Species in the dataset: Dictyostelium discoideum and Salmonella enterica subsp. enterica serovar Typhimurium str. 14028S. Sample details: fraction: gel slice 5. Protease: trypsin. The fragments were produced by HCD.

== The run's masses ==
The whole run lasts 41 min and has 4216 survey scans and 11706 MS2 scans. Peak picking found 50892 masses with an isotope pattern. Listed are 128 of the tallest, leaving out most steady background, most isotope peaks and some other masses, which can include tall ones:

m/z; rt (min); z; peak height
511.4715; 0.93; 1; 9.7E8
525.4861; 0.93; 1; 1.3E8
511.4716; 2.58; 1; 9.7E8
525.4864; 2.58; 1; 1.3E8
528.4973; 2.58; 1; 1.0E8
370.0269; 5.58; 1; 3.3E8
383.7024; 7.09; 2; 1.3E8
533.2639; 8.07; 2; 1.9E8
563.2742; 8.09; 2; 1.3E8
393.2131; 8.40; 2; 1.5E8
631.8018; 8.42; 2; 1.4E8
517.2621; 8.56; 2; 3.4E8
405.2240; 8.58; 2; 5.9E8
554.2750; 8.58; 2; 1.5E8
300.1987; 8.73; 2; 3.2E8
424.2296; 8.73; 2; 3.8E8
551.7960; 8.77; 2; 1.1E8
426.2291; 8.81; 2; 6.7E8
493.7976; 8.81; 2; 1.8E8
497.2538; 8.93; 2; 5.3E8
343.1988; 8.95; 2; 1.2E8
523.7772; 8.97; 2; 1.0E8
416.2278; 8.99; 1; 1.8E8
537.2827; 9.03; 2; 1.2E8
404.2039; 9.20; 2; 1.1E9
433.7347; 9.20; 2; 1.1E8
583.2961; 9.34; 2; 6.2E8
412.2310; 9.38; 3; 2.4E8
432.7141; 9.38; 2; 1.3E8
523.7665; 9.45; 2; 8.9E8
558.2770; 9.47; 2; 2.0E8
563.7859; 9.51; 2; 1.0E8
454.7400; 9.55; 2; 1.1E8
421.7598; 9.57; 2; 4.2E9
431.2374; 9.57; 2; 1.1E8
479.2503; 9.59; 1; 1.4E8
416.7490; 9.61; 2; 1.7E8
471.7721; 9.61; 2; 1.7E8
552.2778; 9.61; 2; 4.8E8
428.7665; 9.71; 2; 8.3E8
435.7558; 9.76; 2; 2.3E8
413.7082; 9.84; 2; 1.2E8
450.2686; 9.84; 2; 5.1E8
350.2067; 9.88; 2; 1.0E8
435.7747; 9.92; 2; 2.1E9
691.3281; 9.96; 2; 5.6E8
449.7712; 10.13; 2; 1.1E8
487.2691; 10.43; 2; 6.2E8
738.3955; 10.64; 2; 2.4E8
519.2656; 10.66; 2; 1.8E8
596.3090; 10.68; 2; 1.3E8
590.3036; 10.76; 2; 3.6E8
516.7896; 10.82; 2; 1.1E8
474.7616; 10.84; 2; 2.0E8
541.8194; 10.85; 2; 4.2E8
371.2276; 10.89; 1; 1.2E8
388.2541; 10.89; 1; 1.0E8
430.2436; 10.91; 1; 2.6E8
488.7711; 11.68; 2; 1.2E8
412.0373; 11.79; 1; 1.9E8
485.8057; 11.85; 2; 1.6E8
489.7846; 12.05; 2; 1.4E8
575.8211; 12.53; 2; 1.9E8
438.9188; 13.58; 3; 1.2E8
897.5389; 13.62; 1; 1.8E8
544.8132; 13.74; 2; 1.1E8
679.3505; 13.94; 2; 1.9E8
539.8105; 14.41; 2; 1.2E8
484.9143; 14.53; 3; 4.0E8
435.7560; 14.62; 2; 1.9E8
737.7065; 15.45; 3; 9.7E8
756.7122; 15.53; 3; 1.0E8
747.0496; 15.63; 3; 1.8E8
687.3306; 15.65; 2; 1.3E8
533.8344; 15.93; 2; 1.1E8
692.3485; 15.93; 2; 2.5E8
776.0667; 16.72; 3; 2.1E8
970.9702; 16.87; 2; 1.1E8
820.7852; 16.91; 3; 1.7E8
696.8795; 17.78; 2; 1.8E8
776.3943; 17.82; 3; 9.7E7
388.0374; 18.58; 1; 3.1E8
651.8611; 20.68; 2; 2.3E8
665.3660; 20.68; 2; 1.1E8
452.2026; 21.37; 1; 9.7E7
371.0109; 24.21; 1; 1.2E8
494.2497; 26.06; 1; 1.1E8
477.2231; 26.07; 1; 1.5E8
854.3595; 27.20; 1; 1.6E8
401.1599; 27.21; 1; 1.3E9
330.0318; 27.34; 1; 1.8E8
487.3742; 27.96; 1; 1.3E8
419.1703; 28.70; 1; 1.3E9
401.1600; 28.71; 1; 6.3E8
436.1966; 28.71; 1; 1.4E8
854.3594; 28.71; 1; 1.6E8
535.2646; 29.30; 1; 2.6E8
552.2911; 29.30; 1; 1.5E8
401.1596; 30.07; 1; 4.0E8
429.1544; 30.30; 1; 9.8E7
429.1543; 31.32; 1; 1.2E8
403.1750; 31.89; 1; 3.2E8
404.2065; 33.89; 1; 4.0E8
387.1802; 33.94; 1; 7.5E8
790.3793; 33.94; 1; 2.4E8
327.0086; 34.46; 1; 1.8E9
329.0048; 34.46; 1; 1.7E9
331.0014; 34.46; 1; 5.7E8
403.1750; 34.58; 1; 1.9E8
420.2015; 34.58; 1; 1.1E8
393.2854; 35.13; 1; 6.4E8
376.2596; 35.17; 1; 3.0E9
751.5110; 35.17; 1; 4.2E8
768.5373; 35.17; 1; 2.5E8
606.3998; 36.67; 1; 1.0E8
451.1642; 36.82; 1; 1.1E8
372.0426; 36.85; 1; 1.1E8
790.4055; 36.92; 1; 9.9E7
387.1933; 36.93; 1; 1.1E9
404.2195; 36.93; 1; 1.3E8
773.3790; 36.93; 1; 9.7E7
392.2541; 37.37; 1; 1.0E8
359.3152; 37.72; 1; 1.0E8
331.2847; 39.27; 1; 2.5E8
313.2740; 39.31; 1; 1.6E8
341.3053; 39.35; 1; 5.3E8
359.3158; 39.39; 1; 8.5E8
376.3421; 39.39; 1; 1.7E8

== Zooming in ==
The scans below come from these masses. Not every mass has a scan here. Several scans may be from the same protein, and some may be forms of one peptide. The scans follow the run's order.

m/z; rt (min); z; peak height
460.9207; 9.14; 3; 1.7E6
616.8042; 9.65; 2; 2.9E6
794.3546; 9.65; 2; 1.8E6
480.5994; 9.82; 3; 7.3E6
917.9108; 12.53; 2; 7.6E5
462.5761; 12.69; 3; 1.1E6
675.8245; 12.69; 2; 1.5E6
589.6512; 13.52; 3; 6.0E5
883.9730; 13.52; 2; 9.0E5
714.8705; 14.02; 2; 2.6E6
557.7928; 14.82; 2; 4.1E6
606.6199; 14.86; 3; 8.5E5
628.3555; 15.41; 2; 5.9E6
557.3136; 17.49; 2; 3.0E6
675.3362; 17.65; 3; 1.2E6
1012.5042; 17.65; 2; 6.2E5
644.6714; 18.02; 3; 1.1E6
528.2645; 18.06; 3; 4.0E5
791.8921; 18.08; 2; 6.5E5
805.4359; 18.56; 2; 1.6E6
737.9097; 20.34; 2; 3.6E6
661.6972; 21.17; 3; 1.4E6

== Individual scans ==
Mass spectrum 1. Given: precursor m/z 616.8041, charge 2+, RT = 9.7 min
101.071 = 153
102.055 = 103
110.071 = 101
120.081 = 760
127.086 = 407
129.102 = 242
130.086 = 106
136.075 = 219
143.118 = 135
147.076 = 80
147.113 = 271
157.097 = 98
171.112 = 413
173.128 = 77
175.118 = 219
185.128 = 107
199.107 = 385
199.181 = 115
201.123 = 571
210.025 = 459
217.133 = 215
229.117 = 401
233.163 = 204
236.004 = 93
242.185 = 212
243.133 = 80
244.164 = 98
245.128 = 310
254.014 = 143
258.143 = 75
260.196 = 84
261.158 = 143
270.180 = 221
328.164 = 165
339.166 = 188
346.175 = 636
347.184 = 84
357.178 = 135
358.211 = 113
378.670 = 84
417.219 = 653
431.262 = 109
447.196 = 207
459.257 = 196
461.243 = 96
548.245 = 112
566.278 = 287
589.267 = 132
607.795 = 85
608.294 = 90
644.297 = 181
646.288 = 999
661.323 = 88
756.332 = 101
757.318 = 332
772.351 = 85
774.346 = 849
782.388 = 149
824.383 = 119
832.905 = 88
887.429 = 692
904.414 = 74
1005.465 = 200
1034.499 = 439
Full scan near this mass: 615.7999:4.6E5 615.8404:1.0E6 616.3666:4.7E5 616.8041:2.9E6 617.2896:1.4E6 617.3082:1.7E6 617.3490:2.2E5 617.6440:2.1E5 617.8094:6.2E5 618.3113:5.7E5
Top hit: TPFLQGGDAGNR [99%]
Fragment ions: 646.29 (y7), 774.35 (y8), 120.08 (imm F), 887.43 (b9), 417.22 (y4), 346.18 (b3), 1034.50 (y10), 171.11 (a2), 199.11 (b2), 757.32 (y8-NH3), 245.13 (internal PF), 566.28 (y11 2+), 175.12 (y1), 217.13 (internal PF-CO), 233.16 (internal FL-CO), 459.26 (b4), 328.16 (b3-H2O), 101.07 (imm Q), 261.16 (internal FL), 589.27 (y6), 358.21 (internal PFL), 431.26 (a4), 756.33 (y8-H2O), 608.29 (precursor-NH3 2+), 607.80 (precursor-H2O 2+), 378.67 (y8-H2O 2+)

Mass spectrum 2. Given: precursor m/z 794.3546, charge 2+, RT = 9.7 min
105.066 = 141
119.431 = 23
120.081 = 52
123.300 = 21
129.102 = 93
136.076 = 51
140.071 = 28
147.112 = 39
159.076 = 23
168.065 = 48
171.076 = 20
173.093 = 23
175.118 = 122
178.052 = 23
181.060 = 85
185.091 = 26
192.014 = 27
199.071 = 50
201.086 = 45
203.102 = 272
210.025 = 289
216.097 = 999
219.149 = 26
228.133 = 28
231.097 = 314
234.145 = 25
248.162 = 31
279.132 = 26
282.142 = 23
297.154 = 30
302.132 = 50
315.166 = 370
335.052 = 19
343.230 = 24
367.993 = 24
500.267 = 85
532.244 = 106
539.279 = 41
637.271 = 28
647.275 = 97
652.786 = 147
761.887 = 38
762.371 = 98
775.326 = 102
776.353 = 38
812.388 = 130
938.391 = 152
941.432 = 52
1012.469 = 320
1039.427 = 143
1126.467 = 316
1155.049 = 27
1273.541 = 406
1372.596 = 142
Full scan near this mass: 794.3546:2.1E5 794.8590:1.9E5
Top hit: SQVFSTYQDNQDR [99%]
Fragment ions: 216.10 (b2), 1273.54 (y10), 315.17 (b3), 1126.47 (y9), 938.39 (y7), 1039.43 (y8), 1372.60 (y11), 175.12 (y1), 532.24 (y4), 775.33 (y6), 647.28 (y5), 120.08 (imm F), 941.43 (b8), 136.08 (imm Y), 199.07 (b2-NH3), 297.15 (b3-H2O), 637.27 (y10 2+), 228.13 (internal QV)

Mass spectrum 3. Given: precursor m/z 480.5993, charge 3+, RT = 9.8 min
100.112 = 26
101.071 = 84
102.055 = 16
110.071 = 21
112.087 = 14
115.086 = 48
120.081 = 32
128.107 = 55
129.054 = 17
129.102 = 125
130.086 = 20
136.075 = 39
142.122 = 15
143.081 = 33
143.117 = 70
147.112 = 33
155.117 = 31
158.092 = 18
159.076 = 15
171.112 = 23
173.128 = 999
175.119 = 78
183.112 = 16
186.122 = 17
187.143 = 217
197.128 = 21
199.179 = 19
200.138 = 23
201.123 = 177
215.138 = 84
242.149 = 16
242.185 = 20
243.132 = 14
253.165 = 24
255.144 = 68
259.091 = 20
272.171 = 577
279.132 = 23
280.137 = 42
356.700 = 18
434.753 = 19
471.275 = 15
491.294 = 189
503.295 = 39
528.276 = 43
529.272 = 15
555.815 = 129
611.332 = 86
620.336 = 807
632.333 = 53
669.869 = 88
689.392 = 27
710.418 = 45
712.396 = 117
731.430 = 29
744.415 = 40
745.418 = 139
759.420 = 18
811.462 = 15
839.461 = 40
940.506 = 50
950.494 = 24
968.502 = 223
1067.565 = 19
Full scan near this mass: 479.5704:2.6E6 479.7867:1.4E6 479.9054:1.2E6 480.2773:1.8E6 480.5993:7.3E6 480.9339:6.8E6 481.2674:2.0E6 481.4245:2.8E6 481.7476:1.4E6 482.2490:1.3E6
Top hit: TVEELRPTIEPR [99%]
Fragment ions: 173.13 (a2), 620.34 (y10 2+), 272.17 (y2), 187.14 (internal TI-CO), 491.29 (y8 2+), 201.12 (b2), 555.82 (y9 2+), 712.40 (y6), 669.87 (y11 2+), 611.33 (y10-H2O 2+), 215.14 (internal TI), 175.12 (y1), 255.14 (y2-NH3), 528.28 (internal EELR), 197.13 (internal TI-H2O), 259.09 (internal EE), 434.75 (y7 2+), 356.70 (y6 2+), 158.09 (y1-NH3), 102.06 (imm E), 183.11 (b2-H2O), 243.13 (internal EL), 112.09 (imm R-NH3)

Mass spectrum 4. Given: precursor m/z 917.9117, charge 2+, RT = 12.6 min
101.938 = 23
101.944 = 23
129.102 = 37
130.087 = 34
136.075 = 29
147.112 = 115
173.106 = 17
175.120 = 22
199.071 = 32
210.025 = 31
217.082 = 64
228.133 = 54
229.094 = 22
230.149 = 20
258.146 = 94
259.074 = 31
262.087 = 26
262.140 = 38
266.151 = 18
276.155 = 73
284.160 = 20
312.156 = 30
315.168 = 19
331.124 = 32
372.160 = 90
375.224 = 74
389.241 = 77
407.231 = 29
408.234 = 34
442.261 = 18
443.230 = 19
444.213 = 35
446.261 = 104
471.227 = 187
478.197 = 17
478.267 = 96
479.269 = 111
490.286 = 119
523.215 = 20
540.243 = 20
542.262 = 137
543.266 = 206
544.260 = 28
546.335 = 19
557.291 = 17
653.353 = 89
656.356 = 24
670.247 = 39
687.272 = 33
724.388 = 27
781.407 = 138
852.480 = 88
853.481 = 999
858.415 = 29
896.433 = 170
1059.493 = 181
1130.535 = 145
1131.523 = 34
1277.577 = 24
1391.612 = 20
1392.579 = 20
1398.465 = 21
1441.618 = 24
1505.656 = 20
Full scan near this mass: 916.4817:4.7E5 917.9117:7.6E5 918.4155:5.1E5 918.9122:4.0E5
Top hit: ESINNM[Oxidation]AYDGAYTLEK [99%]
Fragment ions: 1059.49 (y9), 896.43 (y8), 1130.54 (y10), 781.41 (y7), 490.29 (y4), 147.11 (y1), 258.15 (y2-H2O), 653.35 (y5), 389.24 (y3), 276.16 (y2), 217.08 (b2), 129.10 (y1-H2O), 444.21 (b4), 130.09 (y1-NH3), 687.27 (b6-H2O), 199.07 (b2-H2O), 312.16 (b3-H2O), 136.08 (imm Y), 724.39 (y6), 1277.58 (y11), 1391.61 (y12), 1505.66 (y13), 540.24 (b5-H2O), 315.17 (internal SIN)

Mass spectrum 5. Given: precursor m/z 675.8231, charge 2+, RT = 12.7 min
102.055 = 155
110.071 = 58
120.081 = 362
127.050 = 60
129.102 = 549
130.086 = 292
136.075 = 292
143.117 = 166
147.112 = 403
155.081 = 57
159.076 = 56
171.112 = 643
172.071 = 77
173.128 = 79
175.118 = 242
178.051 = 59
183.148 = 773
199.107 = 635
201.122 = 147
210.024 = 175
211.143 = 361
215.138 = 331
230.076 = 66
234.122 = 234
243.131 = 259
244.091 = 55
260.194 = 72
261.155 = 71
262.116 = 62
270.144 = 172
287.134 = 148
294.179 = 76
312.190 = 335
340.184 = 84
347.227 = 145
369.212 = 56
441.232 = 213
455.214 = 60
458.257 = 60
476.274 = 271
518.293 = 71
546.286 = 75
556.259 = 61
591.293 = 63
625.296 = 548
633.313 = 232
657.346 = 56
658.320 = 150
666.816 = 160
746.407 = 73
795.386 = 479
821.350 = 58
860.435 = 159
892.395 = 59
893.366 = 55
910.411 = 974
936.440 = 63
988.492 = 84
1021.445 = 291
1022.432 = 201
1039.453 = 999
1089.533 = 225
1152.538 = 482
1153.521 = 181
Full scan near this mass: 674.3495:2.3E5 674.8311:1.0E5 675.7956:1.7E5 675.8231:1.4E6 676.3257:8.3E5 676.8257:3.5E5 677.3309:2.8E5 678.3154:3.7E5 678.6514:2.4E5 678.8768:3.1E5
Top hit: TPIEN[Deamidated]GFDESLK [99%]
Fragment ions: 1039.45 (y9), 910.41 (y8), 183.15 (internal PI-CO), 171.11 (a2), 199.11 (b2), 129.10 (y1-H2O), 625.30 (y11 2+), 1152.54 (y10), 795.39 (y7), 147.11 (y1), 120.08 (imm F), 211.14 (internal PI), 312.19 (b3), 215.14 (internal IE-CO), 130.09 (y1-NH3), 1021.45 (y9-H2O), 476.27 (y4), 243.13 (internal IE), 441.23 (b4), 1022.43 (y9-NH3), 666.82 (precursor-H2O 2+), 102.06 (imm E), 201.12 (internal SL), 347.23 (y3), 340.18 (internal PIE), 173.13 (internal SL-CO), 294.18 (b3-H2O), 260.19 (y2), 591.29 (y5), 556.26 (b5), 458.26 (y4-H2O), 455.21 (internal PIEN[Deamidated]), 892.40 (y8-H2O)

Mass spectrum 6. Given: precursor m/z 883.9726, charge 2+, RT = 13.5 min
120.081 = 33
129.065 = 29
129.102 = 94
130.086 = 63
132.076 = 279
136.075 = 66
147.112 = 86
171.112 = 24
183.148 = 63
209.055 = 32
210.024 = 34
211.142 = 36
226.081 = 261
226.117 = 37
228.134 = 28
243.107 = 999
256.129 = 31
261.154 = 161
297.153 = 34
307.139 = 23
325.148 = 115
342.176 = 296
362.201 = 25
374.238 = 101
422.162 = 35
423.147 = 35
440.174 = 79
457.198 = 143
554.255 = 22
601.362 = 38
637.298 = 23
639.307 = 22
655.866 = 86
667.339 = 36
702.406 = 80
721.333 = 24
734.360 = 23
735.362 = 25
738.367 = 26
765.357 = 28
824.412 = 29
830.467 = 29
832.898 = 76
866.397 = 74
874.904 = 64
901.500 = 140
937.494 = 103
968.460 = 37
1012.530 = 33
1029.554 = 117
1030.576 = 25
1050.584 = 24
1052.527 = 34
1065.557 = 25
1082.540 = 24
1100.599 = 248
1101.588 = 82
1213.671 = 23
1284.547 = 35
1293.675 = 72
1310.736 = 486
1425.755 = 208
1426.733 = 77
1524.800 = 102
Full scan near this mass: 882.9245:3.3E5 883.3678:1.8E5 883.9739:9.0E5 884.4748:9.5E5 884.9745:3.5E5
Top hit: NQVDPIAQAQTNIINK [99%]
Fragment ions: 243.11 (b2), 1310.74 (y12), 342.18 (b3), 226.08 (b2-NH3), 1100.60 (y10), 1425.76 (y13), 261.15 (y2), 457.20 (b4), 901.50 (y8), 1029.55 (y9), 325.15 (b3-NH3), 1524.80 (y14), 374.24 (y3), 129.10 (y1-H2O), 655.87 (y12 2+), 147.11 (y1), 702.41 (y6), 440.17 (b4-NH3), 130.09 (y1-NH3), 183.15 (internal PI-CO), 601.36 (y5), 667.34 (b6), 211.14 (internal PI), 1012.53 (y9-NH3), 830.47 (y7), 228.13 (internal QV), 738.37 (b7), 721.33 (b7-NH3), 1213.67 (y11), 554.26 (b5)

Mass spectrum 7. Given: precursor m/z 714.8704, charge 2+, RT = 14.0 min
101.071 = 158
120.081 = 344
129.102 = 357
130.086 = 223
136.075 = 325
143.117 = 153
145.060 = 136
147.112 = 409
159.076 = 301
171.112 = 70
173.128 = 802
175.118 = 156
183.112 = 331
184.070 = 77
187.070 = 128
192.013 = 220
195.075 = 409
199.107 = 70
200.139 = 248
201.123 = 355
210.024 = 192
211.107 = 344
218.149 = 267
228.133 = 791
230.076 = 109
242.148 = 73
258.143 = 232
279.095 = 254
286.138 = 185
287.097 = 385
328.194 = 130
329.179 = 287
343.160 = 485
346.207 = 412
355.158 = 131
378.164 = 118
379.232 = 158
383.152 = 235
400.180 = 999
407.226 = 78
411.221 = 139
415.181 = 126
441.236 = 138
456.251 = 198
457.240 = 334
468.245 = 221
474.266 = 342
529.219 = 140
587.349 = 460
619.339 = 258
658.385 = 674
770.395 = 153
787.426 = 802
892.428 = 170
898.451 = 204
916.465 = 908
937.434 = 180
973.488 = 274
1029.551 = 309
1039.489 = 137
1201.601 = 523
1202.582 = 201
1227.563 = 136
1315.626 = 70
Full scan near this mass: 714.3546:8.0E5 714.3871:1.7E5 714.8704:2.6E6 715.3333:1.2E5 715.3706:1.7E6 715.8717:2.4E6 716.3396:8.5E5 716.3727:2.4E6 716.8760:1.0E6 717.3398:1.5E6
Top hit: LND[Carbamidomethyl]LEEALQQAK [75%]
Fragment ions: 400.18 (b3), 916.47 (y8), 787.43 (y7), 228.13 (b2), 658.39 (y6), 1201.60 (y10), 587.35 (y5), 346.21 (y3), 147.11 (y1), 287.10 (internal ND[Carbamidomethyl]), 129.10 (y1-H2O), 201.12 (y2-NH3), 211.11 (b2-NH3), 474.27 (y4), 457.24 (y4-NH3), 1029.55 (y9), 329.18 (y3-NH3), 218.15 (y2), 200.14 (a2), 383.15 (b3-NH3), 258.14 (internal D[Carbamidomethyl]L-CO), 130.09 (y1-NH3), 898.45 (y8-H2O), 456.25 (y4-H2O), 286.14 (internal D[Carbamidomethyl]L), 101.07 (imm Q), 770.40 (y7-NH3), 529.22 (internal ND[Carbamidomethyl]LE), 328.19 (y3-H2O), 415.18 (internal D[Carbamidomethyl]LE), 242.15 (internal LQ)

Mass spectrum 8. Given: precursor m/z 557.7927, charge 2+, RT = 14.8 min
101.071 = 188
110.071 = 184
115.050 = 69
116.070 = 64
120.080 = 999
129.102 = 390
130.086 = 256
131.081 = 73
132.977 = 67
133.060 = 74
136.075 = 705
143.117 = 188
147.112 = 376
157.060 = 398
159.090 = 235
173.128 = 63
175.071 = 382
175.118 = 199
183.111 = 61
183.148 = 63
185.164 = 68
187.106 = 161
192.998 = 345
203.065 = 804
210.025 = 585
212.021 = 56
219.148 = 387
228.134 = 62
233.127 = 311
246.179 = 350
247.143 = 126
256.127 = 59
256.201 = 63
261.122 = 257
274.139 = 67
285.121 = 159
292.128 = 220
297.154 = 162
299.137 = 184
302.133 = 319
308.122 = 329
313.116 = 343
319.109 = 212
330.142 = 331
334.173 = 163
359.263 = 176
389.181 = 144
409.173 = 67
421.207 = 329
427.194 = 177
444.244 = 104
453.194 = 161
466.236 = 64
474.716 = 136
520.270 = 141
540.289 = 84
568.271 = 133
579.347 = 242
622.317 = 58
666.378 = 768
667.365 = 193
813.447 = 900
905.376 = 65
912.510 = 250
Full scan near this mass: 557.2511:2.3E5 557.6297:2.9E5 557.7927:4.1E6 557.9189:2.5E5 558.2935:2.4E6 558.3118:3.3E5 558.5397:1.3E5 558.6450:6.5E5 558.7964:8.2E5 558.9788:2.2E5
Top hit: SDVFSGYLVK [98%]
Fragment ions: 120.08 (imm F), 813.45 (y7), 203.07 (b2), 666.38 (y6), 136.08 (imm Y), 129.10 (y1-H2O), 219.15 (internal VF-CO), 175.07 (a2), 147.11 (y1), 246.18 (y2), 421.21 (internal SGYL), 308.12 (internal SGY), 302.13 (b3), 130.09 (y1-NH3), 912.51 (y8), 579.35 (y5), 292.13 (internal FSG), 359.26 (y3), 334.17 (internal VFS), 247.14 (internal VF), 274.14 (a3)

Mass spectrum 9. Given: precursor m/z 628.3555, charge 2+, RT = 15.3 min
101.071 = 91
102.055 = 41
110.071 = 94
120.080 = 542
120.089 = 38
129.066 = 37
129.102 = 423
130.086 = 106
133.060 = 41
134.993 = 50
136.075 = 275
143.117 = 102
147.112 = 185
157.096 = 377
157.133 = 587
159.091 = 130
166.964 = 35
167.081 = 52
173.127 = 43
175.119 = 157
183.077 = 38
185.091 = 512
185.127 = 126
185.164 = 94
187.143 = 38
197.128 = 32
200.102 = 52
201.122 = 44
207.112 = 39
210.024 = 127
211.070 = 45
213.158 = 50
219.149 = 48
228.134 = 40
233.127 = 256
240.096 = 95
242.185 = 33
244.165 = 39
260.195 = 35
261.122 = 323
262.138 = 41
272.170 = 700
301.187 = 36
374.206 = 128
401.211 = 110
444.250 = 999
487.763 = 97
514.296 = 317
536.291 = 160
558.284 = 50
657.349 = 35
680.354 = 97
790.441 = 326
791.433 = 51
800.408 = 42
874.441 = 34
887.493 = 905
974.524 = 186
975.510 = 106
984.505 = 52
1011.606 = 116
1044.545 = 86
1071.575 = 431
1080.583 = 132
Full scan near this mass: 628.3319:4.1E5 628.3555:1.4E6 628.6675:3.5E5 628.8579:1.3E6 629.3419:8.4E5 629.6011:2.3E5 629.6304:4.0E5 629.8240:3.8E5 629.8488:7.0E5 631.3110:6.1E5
Top hit: AIPSPYLLEPR [99%]
Fragment ions: 444.25 (y7 2+), 887.49 (y7), 272.17 (y2), 157.13 (a2), 185.09 (internal PS), 1071.58 (y9), 157.10 (internal PS-CO), 790.44 (y6), 261.12 (internal PY), 514.30 (y4), 136.08 (imm Y), 233.13 (internal PY-CO), 974.52 (y8), 536.29 (y9 2+), 175.12 (y1), 374.21 (internal PYL), 185.13 (b2), 401.21 (y3), 487.76 (y8 2+), 167.08 (internal PS-H2O), 102.06 (imm E)

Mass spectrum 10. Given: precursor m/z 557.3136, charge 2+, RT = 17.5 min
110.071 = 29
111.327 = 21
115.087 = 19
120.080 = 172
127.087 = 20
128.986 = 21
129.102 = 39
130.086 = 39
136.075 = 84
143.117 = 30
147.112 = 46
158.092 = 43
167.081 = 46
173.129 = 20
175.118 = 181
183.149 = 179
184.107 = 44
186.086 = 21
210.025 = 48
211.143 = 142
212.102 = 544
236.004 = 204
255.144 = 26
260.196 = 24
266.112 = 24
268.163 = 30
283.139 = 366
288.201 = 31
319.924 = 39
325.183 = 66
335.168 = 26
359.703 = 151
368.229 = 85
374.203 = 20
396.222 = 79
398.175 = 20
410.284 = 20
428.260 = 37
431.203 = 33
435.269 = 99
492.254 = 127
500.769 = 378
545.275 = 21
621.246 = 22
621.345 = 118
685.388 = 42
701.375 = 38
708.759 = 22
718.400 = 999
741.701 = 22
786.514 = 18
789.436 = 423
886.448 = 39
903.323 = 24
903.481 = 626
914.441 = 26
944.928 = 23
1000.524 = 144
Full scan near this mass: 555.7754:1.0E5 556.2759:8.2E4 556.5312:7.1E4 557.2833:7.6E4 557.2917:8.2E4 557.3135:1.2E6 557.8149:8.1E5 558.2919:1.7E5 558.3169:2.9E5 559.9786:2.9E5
Top hit: LPNAPWFIR [99%]
Fragment ions: 718.40 (y5), 903.48 (y7), 212.10 (internal PN), 789.44 (y6), 500.77 (y8 2+), 283.14 (internal PNA), 175.12 (y1), 183.15 (a2), 120.08 (imm F), 359.70 (y5 2+), 1000.52 (y8), 211.14 (b2), 492.25 (y8-NH3 2+), 621.35 (y4), 435.27 (y3), 368.23 (a4), 396.22 (b4), 325.18 (b3), 184.11 (internal PN-CO), 158.09 (y1-NH3), 886.45 (y7-NH3), 701.38 (y5-NH3), 431.20 (internal PWF), 288.20 (y2), 186.09 (internal NA)

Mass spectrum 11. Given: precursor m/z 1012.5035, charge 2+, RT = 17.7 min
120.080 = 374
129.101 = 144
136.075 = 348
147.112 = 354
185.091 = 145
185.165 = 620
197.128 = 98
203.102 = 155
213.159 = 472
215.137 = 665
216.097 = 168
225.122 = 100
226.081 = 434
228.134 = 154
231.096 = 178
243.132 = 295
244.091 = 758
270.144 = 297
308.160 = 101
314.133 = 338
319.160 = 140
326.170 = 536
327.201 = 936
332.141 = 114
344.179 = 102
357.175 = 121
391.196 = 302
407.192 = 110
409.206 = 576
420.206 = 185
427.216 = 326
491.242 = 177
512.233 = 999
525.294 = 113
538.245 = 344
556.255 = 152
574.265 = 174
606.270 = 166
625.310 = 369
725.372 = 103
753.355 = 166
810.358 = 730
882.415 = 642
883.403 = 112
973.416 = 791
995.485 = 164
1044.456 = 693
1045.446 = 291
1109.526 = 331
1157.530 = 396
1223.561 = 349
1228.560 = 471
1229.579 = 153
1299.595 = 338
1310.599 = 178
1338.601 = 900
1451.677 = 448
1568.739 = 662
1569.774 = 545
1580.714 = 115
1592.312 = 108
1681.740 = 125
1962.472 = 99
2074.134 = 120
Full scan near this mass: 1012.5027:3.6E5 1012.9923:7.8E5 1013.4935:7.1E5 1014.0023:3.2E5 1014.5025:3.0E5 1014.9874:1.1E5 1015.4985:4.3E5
Top hit: VINEPTAAALAYGFDATGDK [99%]
Fragment ions: 327.20 (b3), 973.42 (y9), 810.36 (y8), 1044.46 (y10), 1568.74 (y16), 185.17 (a2), 213.16 (b2), 1157.53 (y11), 120.08 (imm F), 147.11 (y1), 136.08 (imm Y), 270.14 (internal PTA), 420.21 (y4), 491.24 (y5), 606.27 (y6), 129.10 (y1-H2O), 319.16 (y3), 357.18 (internal INE), 725.37 (b7)

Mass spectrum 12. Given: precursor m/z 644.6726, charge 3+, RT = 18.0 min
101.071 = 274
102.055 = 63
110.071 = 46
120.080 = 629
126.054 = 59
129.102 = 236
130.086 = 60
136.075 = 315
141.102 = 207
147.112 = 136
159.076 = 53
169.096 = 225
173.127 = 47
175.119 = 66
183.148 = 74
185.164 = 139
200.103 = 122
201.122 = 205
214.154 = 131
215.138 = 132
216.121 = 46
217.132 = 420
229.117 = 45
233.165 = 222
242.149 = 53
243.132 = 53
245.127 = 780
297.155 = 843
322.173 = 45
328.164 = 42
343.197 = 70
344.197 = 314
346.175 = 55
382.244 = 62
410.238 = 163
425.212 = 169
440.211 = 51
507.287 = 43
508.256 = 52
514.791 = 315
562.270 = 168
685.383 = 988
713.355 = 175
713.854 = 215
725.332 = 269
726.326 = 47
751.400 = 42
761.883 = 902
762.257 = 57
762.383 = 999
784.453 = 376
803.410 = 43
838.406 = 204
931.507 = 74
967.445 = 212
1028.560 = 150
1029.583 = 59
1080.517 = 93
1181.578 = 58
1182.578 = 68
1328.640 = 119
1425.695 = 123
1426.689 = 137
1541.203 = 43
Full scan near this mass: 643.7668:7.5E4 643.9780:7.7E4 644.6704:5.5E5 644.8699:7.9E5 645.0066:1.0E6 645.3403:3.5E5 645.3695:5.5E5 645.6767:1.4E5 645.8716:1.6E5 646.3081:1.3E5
Top hit: PAQLPPFTIELYHYSR [99%]
Fragment ions: 762.38 (y12 2+ isotope), 761.88 (y12 2+), 297.16 (b3), 245.13 (y2-NH3), 120.08 (imm F), 136.08 (imm Y), 101.07 (imm Q), 725.33 (y5), 169.10 (b2), 713.85 (y11 2+ isotope), 967.45 (y7), 141.10 (a2), 838.41 (y6), 713.36 (y11 2+), 425.21 (y3), 562.27 (y4), 410.24 (b4), 1426.69 (y11 isotope), 215.14 (internal TI), 214.15 (internal QL-CO), 1425.70 (y11), 200.10 (internal AQ), 1328.64 (y10), 1182.58 (y9 isotope), 175.12 (y1), 102.06 (imm E), 382.24 (a4), 1181.58 (y9), 346.18 (internal PFT), 242.15 (internal QL), 243.13 (internal IE), 110.07 (imm H), 507.29 (b5), 751.40 (b7), 328.16 (internal PFT-H2O)

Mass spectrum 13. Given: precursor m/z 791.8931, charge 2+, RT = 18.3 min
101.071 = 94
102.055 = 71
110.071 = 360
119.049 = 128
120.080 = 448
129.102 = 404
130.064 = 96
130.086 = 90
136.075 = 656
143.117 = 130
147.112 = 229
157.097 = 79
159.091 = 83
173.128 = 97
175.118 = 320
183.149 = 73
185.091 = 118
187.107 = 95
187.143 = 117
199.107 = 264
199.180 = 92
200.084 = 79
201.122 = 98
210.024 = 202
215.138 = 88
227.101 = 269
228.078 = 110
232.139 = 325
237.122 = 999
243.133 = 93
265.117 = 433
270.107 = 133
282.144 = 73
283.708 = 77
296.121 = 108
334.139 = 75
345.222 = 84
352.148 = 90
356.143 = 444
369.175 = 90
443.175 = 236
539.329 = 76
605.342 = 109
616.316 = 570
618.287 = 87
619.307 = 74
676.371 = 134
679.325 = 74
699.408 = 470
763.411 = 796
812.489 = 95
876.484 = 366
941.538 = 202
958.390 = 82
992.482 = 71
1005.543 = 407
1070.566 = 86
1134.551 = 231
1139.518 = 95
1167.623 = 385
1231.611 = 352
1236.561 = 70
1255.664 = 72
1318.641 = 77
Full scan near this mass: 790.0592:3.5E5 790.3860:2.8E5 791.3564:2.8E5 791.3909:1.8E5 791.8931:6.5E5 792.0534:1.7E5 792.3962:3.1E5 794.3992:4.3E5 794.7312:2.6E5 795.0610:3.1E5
Top hit: TYSPEEISAM[Oxidation]ILGR [99%]
Fragment ions: 237.12 (a2), 763.41 (y7), 136.08 (imm Y), 616.32 (y11 2+), 699.41 (y7-CH4SO), 356.14 (internal PEE), 265.12 (b2), 1005.54 (y9), 1167.62 (y11-CH4SO), 876.48 (y8), 1231.61 (y11), 232.14 (y2), 175.12 (y1), 227.10 (internal PE), 199.11 (internal PE-CO), 443.18 (internal SPEE), 941.54 (y9-CH4SO), 676.37 (y6), 185.09 (internal SP), 605.34 (y5), 201.12 (internal IS), 173.13 (internal IS-CO), 812.49 (y8-CH4SO), 243.13 (internal EI), 352.15 (b3), 215.14 (internal EI-CO), 345.22 (y3), 157.10 (internal SP-CO), 1318.64 (y12), 334.14 (b3-H2O), 102.06 (imm E)

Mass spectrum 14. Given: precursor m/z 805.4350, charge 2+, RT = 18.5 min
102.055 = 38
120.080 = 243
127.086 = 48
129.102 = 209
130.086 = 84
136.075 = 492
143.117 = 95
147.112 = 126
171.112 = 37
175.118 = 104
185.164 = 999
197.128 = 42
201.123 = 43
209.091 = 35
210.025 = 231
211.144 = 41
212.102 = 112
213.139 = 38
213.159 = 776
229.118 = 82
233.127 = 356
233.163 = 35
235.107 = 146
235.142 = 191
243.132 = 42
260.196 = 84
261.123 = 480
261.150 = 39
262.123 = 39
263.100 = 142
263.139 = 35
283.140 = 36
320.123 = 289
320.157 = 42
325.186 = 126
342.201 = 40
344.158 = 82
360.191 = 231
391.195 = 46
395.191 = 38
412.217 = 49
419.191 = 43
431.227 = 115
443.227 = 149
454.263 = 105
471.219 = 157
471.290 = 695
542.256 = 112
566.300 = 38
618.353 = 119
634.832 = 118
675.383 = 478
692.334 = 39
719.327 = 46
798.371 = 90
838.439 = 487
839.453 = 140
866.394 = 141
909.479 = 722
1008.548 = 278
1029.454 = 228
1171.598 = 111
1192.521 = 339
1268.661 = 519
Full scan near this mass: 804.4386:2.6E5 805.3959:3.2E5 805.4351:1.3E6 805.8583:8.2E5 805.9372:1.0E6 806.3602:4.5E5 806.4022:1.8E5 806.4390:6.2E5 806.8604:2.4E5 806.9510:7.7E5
Top hit: LVEPYVAYGFPNLK [99%]
Fragment ions: 185.16 (a2), 213.16 (b2), 909.48 (y8), 471.29 (y4), 1268.66 (y11), 136.08 (imm Y), 838.44 (y7), 261.12 (internal PY), 675.38 (y6), 233.13 (internal PY-CO), 1008.55 (y9), 120.08 (imm F), 360.19 (internal PYV), 129.10 (y1-H2O), 235.14 (internal YV-CO), 235.11 (internal AY), 147.11 (y1), 325.19 (internal PNL), 618.35 (y5), 634.83 (y11 2+), 431.23 (internal PYVA), 212.10 (internal PN), 1171.60 (y10), 454.26 (y4-NH3), 143.12 (internal VA-CO), 260.20 (y2), 130.09 (y1-NH3), 229.12 (internal VE), 391.20 (internal VAYG), 201.12 (internal VE-CO), 342.20 (b3), 102.06 (imm E), 171.11 (internal VA), 263.14 (internal YV)
Probably mixed in: DFGVYYFSEDVNR/2 at m/z 805.86, with 175.12 (y1), 263.10 (b2), 320.12 (b3), 419.19 (b4), 719.33 (y6), 866.39 (y7), 1029.45 (y8), 1192.52 (y9)

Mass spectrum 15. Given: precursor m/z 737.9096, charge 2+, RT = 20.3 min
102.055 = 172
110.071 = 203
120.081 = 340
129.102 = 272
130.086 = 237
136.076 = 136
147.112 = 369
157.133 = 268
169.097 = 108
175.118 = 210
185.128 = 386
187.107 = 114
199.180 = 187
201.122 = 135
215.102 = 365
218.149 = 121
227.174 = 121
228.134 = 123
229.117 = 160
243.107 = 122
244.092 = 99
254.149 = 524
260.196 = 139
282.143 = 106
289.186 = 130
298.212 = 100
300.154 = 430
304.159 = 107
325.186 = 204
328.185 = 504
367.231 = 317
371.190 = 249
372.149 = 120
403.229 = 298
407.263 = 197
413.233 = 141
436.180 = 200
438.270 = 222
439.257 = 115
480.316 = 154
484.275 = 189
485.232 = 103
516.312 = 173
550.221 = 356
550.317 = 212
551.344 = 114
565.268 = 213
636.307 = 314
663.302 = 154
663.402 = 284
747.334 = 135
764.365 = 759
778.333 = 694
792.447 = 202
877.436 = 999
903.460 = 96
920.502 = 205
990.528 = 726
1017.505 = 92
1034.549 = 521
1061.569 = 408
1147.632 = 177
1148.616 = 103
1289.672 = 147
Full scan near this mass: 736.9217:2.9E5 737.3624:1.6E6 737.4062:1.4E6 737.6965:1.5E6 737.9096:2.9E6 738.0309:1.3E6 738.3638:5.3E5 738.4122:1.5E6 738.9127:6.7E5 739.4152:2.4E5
Top hit: VDLLNQEIE[Methyl]FLK [90%]
Fragment ions: 1034.55 (y8), 328.19 (b3), 147.11 (y1), 215.10 (b2), 120.08 (imm F), 663.40 (y5), 129.10 (y1-H2O), 371.19 (internal QEI), 130.09 (y1-NH3), 550.32 (y4), 920.50 (y7), 792.45 (y6), 407.26 (y3), 1147.63 (y9), 102.06 (imm E), 260.20 (y2), 372.15 (internal NQE), 187.11 (a2), 485.23 (internal LNQE)

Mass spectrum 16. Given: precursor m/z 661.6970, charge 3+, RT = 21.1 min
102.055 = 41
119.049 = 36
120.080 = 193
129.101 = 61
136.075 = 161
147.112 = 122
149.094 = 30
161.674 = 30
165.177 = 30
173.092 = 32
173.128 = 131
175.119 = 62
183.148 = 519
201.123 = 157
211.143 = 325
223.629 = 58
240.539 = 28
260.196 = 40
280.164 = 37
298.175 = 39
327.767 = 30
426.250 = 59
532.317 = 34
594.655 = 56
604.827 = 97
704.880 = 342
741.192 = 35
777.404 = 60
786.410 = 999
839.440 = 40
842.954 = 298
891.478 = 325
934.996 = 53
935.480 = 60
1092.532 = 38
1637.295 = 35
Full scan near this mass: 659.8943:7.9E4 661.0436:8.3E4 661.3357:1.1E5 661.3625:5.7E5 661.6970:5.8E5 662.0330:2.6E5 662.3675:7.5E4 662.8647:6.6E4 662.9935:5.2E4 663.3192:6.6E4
Top hit: ISPLYSIVEEYRPIFR isolated at M+1 [99%]
Fragment ions: 786.41 (y12 2+), 183.15 (internal PL-CO), 704.88 (y11 2+), 211.14 (internal PL), 891.48 (y14 2+), 842.95 (y13 2+), 120.08 (imm F), 136.08 (imm Y), 201.12 (b2), 173.13 (a2), 604.83 (y9 2+), 175.12 (y1), 777.40 (y12-H2O 2+), 426.25 (y6 2+), 594.66 (y14 3+), 935.00 (y15 2+), 102.06 (imm E), 298.18 (b3), 1092.53 (y8-NH3), 280.16 (b3-H2O), 532.32 (y4)

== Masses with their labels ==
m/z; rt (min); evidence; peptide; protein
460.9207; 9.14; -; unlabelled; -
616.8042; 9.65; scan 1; TPFLQGGDAGNR; rpl7
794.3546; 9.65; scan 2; SQVFSTYQDNQDR; bip2
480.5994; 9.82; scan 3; TVEELRPTIEPR; DDB_G0267786
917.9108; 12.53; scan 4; ESINNM[Oxidation]AYDGAYTLEK; DDB_G0267786
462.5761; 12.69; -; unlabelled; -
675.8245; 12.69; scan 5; TPIEN[Deamidated]GFDESLK; DDB_G0267786
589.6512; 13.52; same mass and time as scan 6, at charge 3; NQVDPIAQAQTNIINK; DDB_G0267786
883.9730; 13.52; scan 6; NQVDPIAQAQTNIINK; DDB_G0267786
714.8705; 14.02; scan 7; LND[Carbamidomethyl]LEEALQQAK (uncertain); KRT2 of Homo sapiens (or a close relative), a contaminant, if the peptide is right
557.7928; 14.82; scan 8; SDVFSGYLVK; DDB_G0267786
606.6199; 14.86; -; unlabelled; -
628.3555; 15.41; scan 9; AIPSPYLLEPR; DDB_G0267786
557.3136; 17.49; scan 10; LPNAPWFIR; DDB_G0267786
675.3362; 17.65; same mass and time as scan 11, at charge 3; VINEPTAAALAYGFDATGDK; bip2
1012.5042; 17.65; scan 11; VINEPTAAALAYGFDATGDK; bip2
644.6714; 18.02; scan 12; PAQLPPFTIELYHYSR; DDB_G0267786
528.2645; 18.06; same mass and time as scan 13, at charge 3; TYSPEEISAM[Oxidation]ILGR; bip2
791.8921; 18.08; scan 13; TYSPEEISAM[Oxidation]ILGR; bip2
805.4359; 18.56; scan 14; LVEPYVAYGFPNLK; rpl7
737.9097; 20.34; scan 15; VDLLNQEIE[Methyl]FLK; KRT2 of Homo sapiens (or a close relative), a contaminant
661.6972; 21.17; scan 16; ISPLYSIVEEYRPIFR isolated at M+1; DDB_G0267786

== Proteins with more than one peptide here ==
- Scans 1 and 14: 2 peptides of Large ribosomal subunit protein uL30 (rpl7, P11874). These scans cover residues 133-146 and 223-234 of its 246 residues.
- Scans 2, 11 and 13: 3 peptides of Luminal-binding protein 2 (bip2, Q8T869). These scans cover residues 141-154, 200-219 and 451-463 of its 658 residues.
- Scans 3, 4, 5, 6, 8, 9, 10, 12 and 16: 9 peptides of PH domain-containing protein DDB_G0267786 (DDB_G0267786, Q55G75). These scans cover residues 42-52, 59-68, 140-155, 243-251, 280-291, 294-309, 339-350, 388-403 and 416-431 of its 528 residues.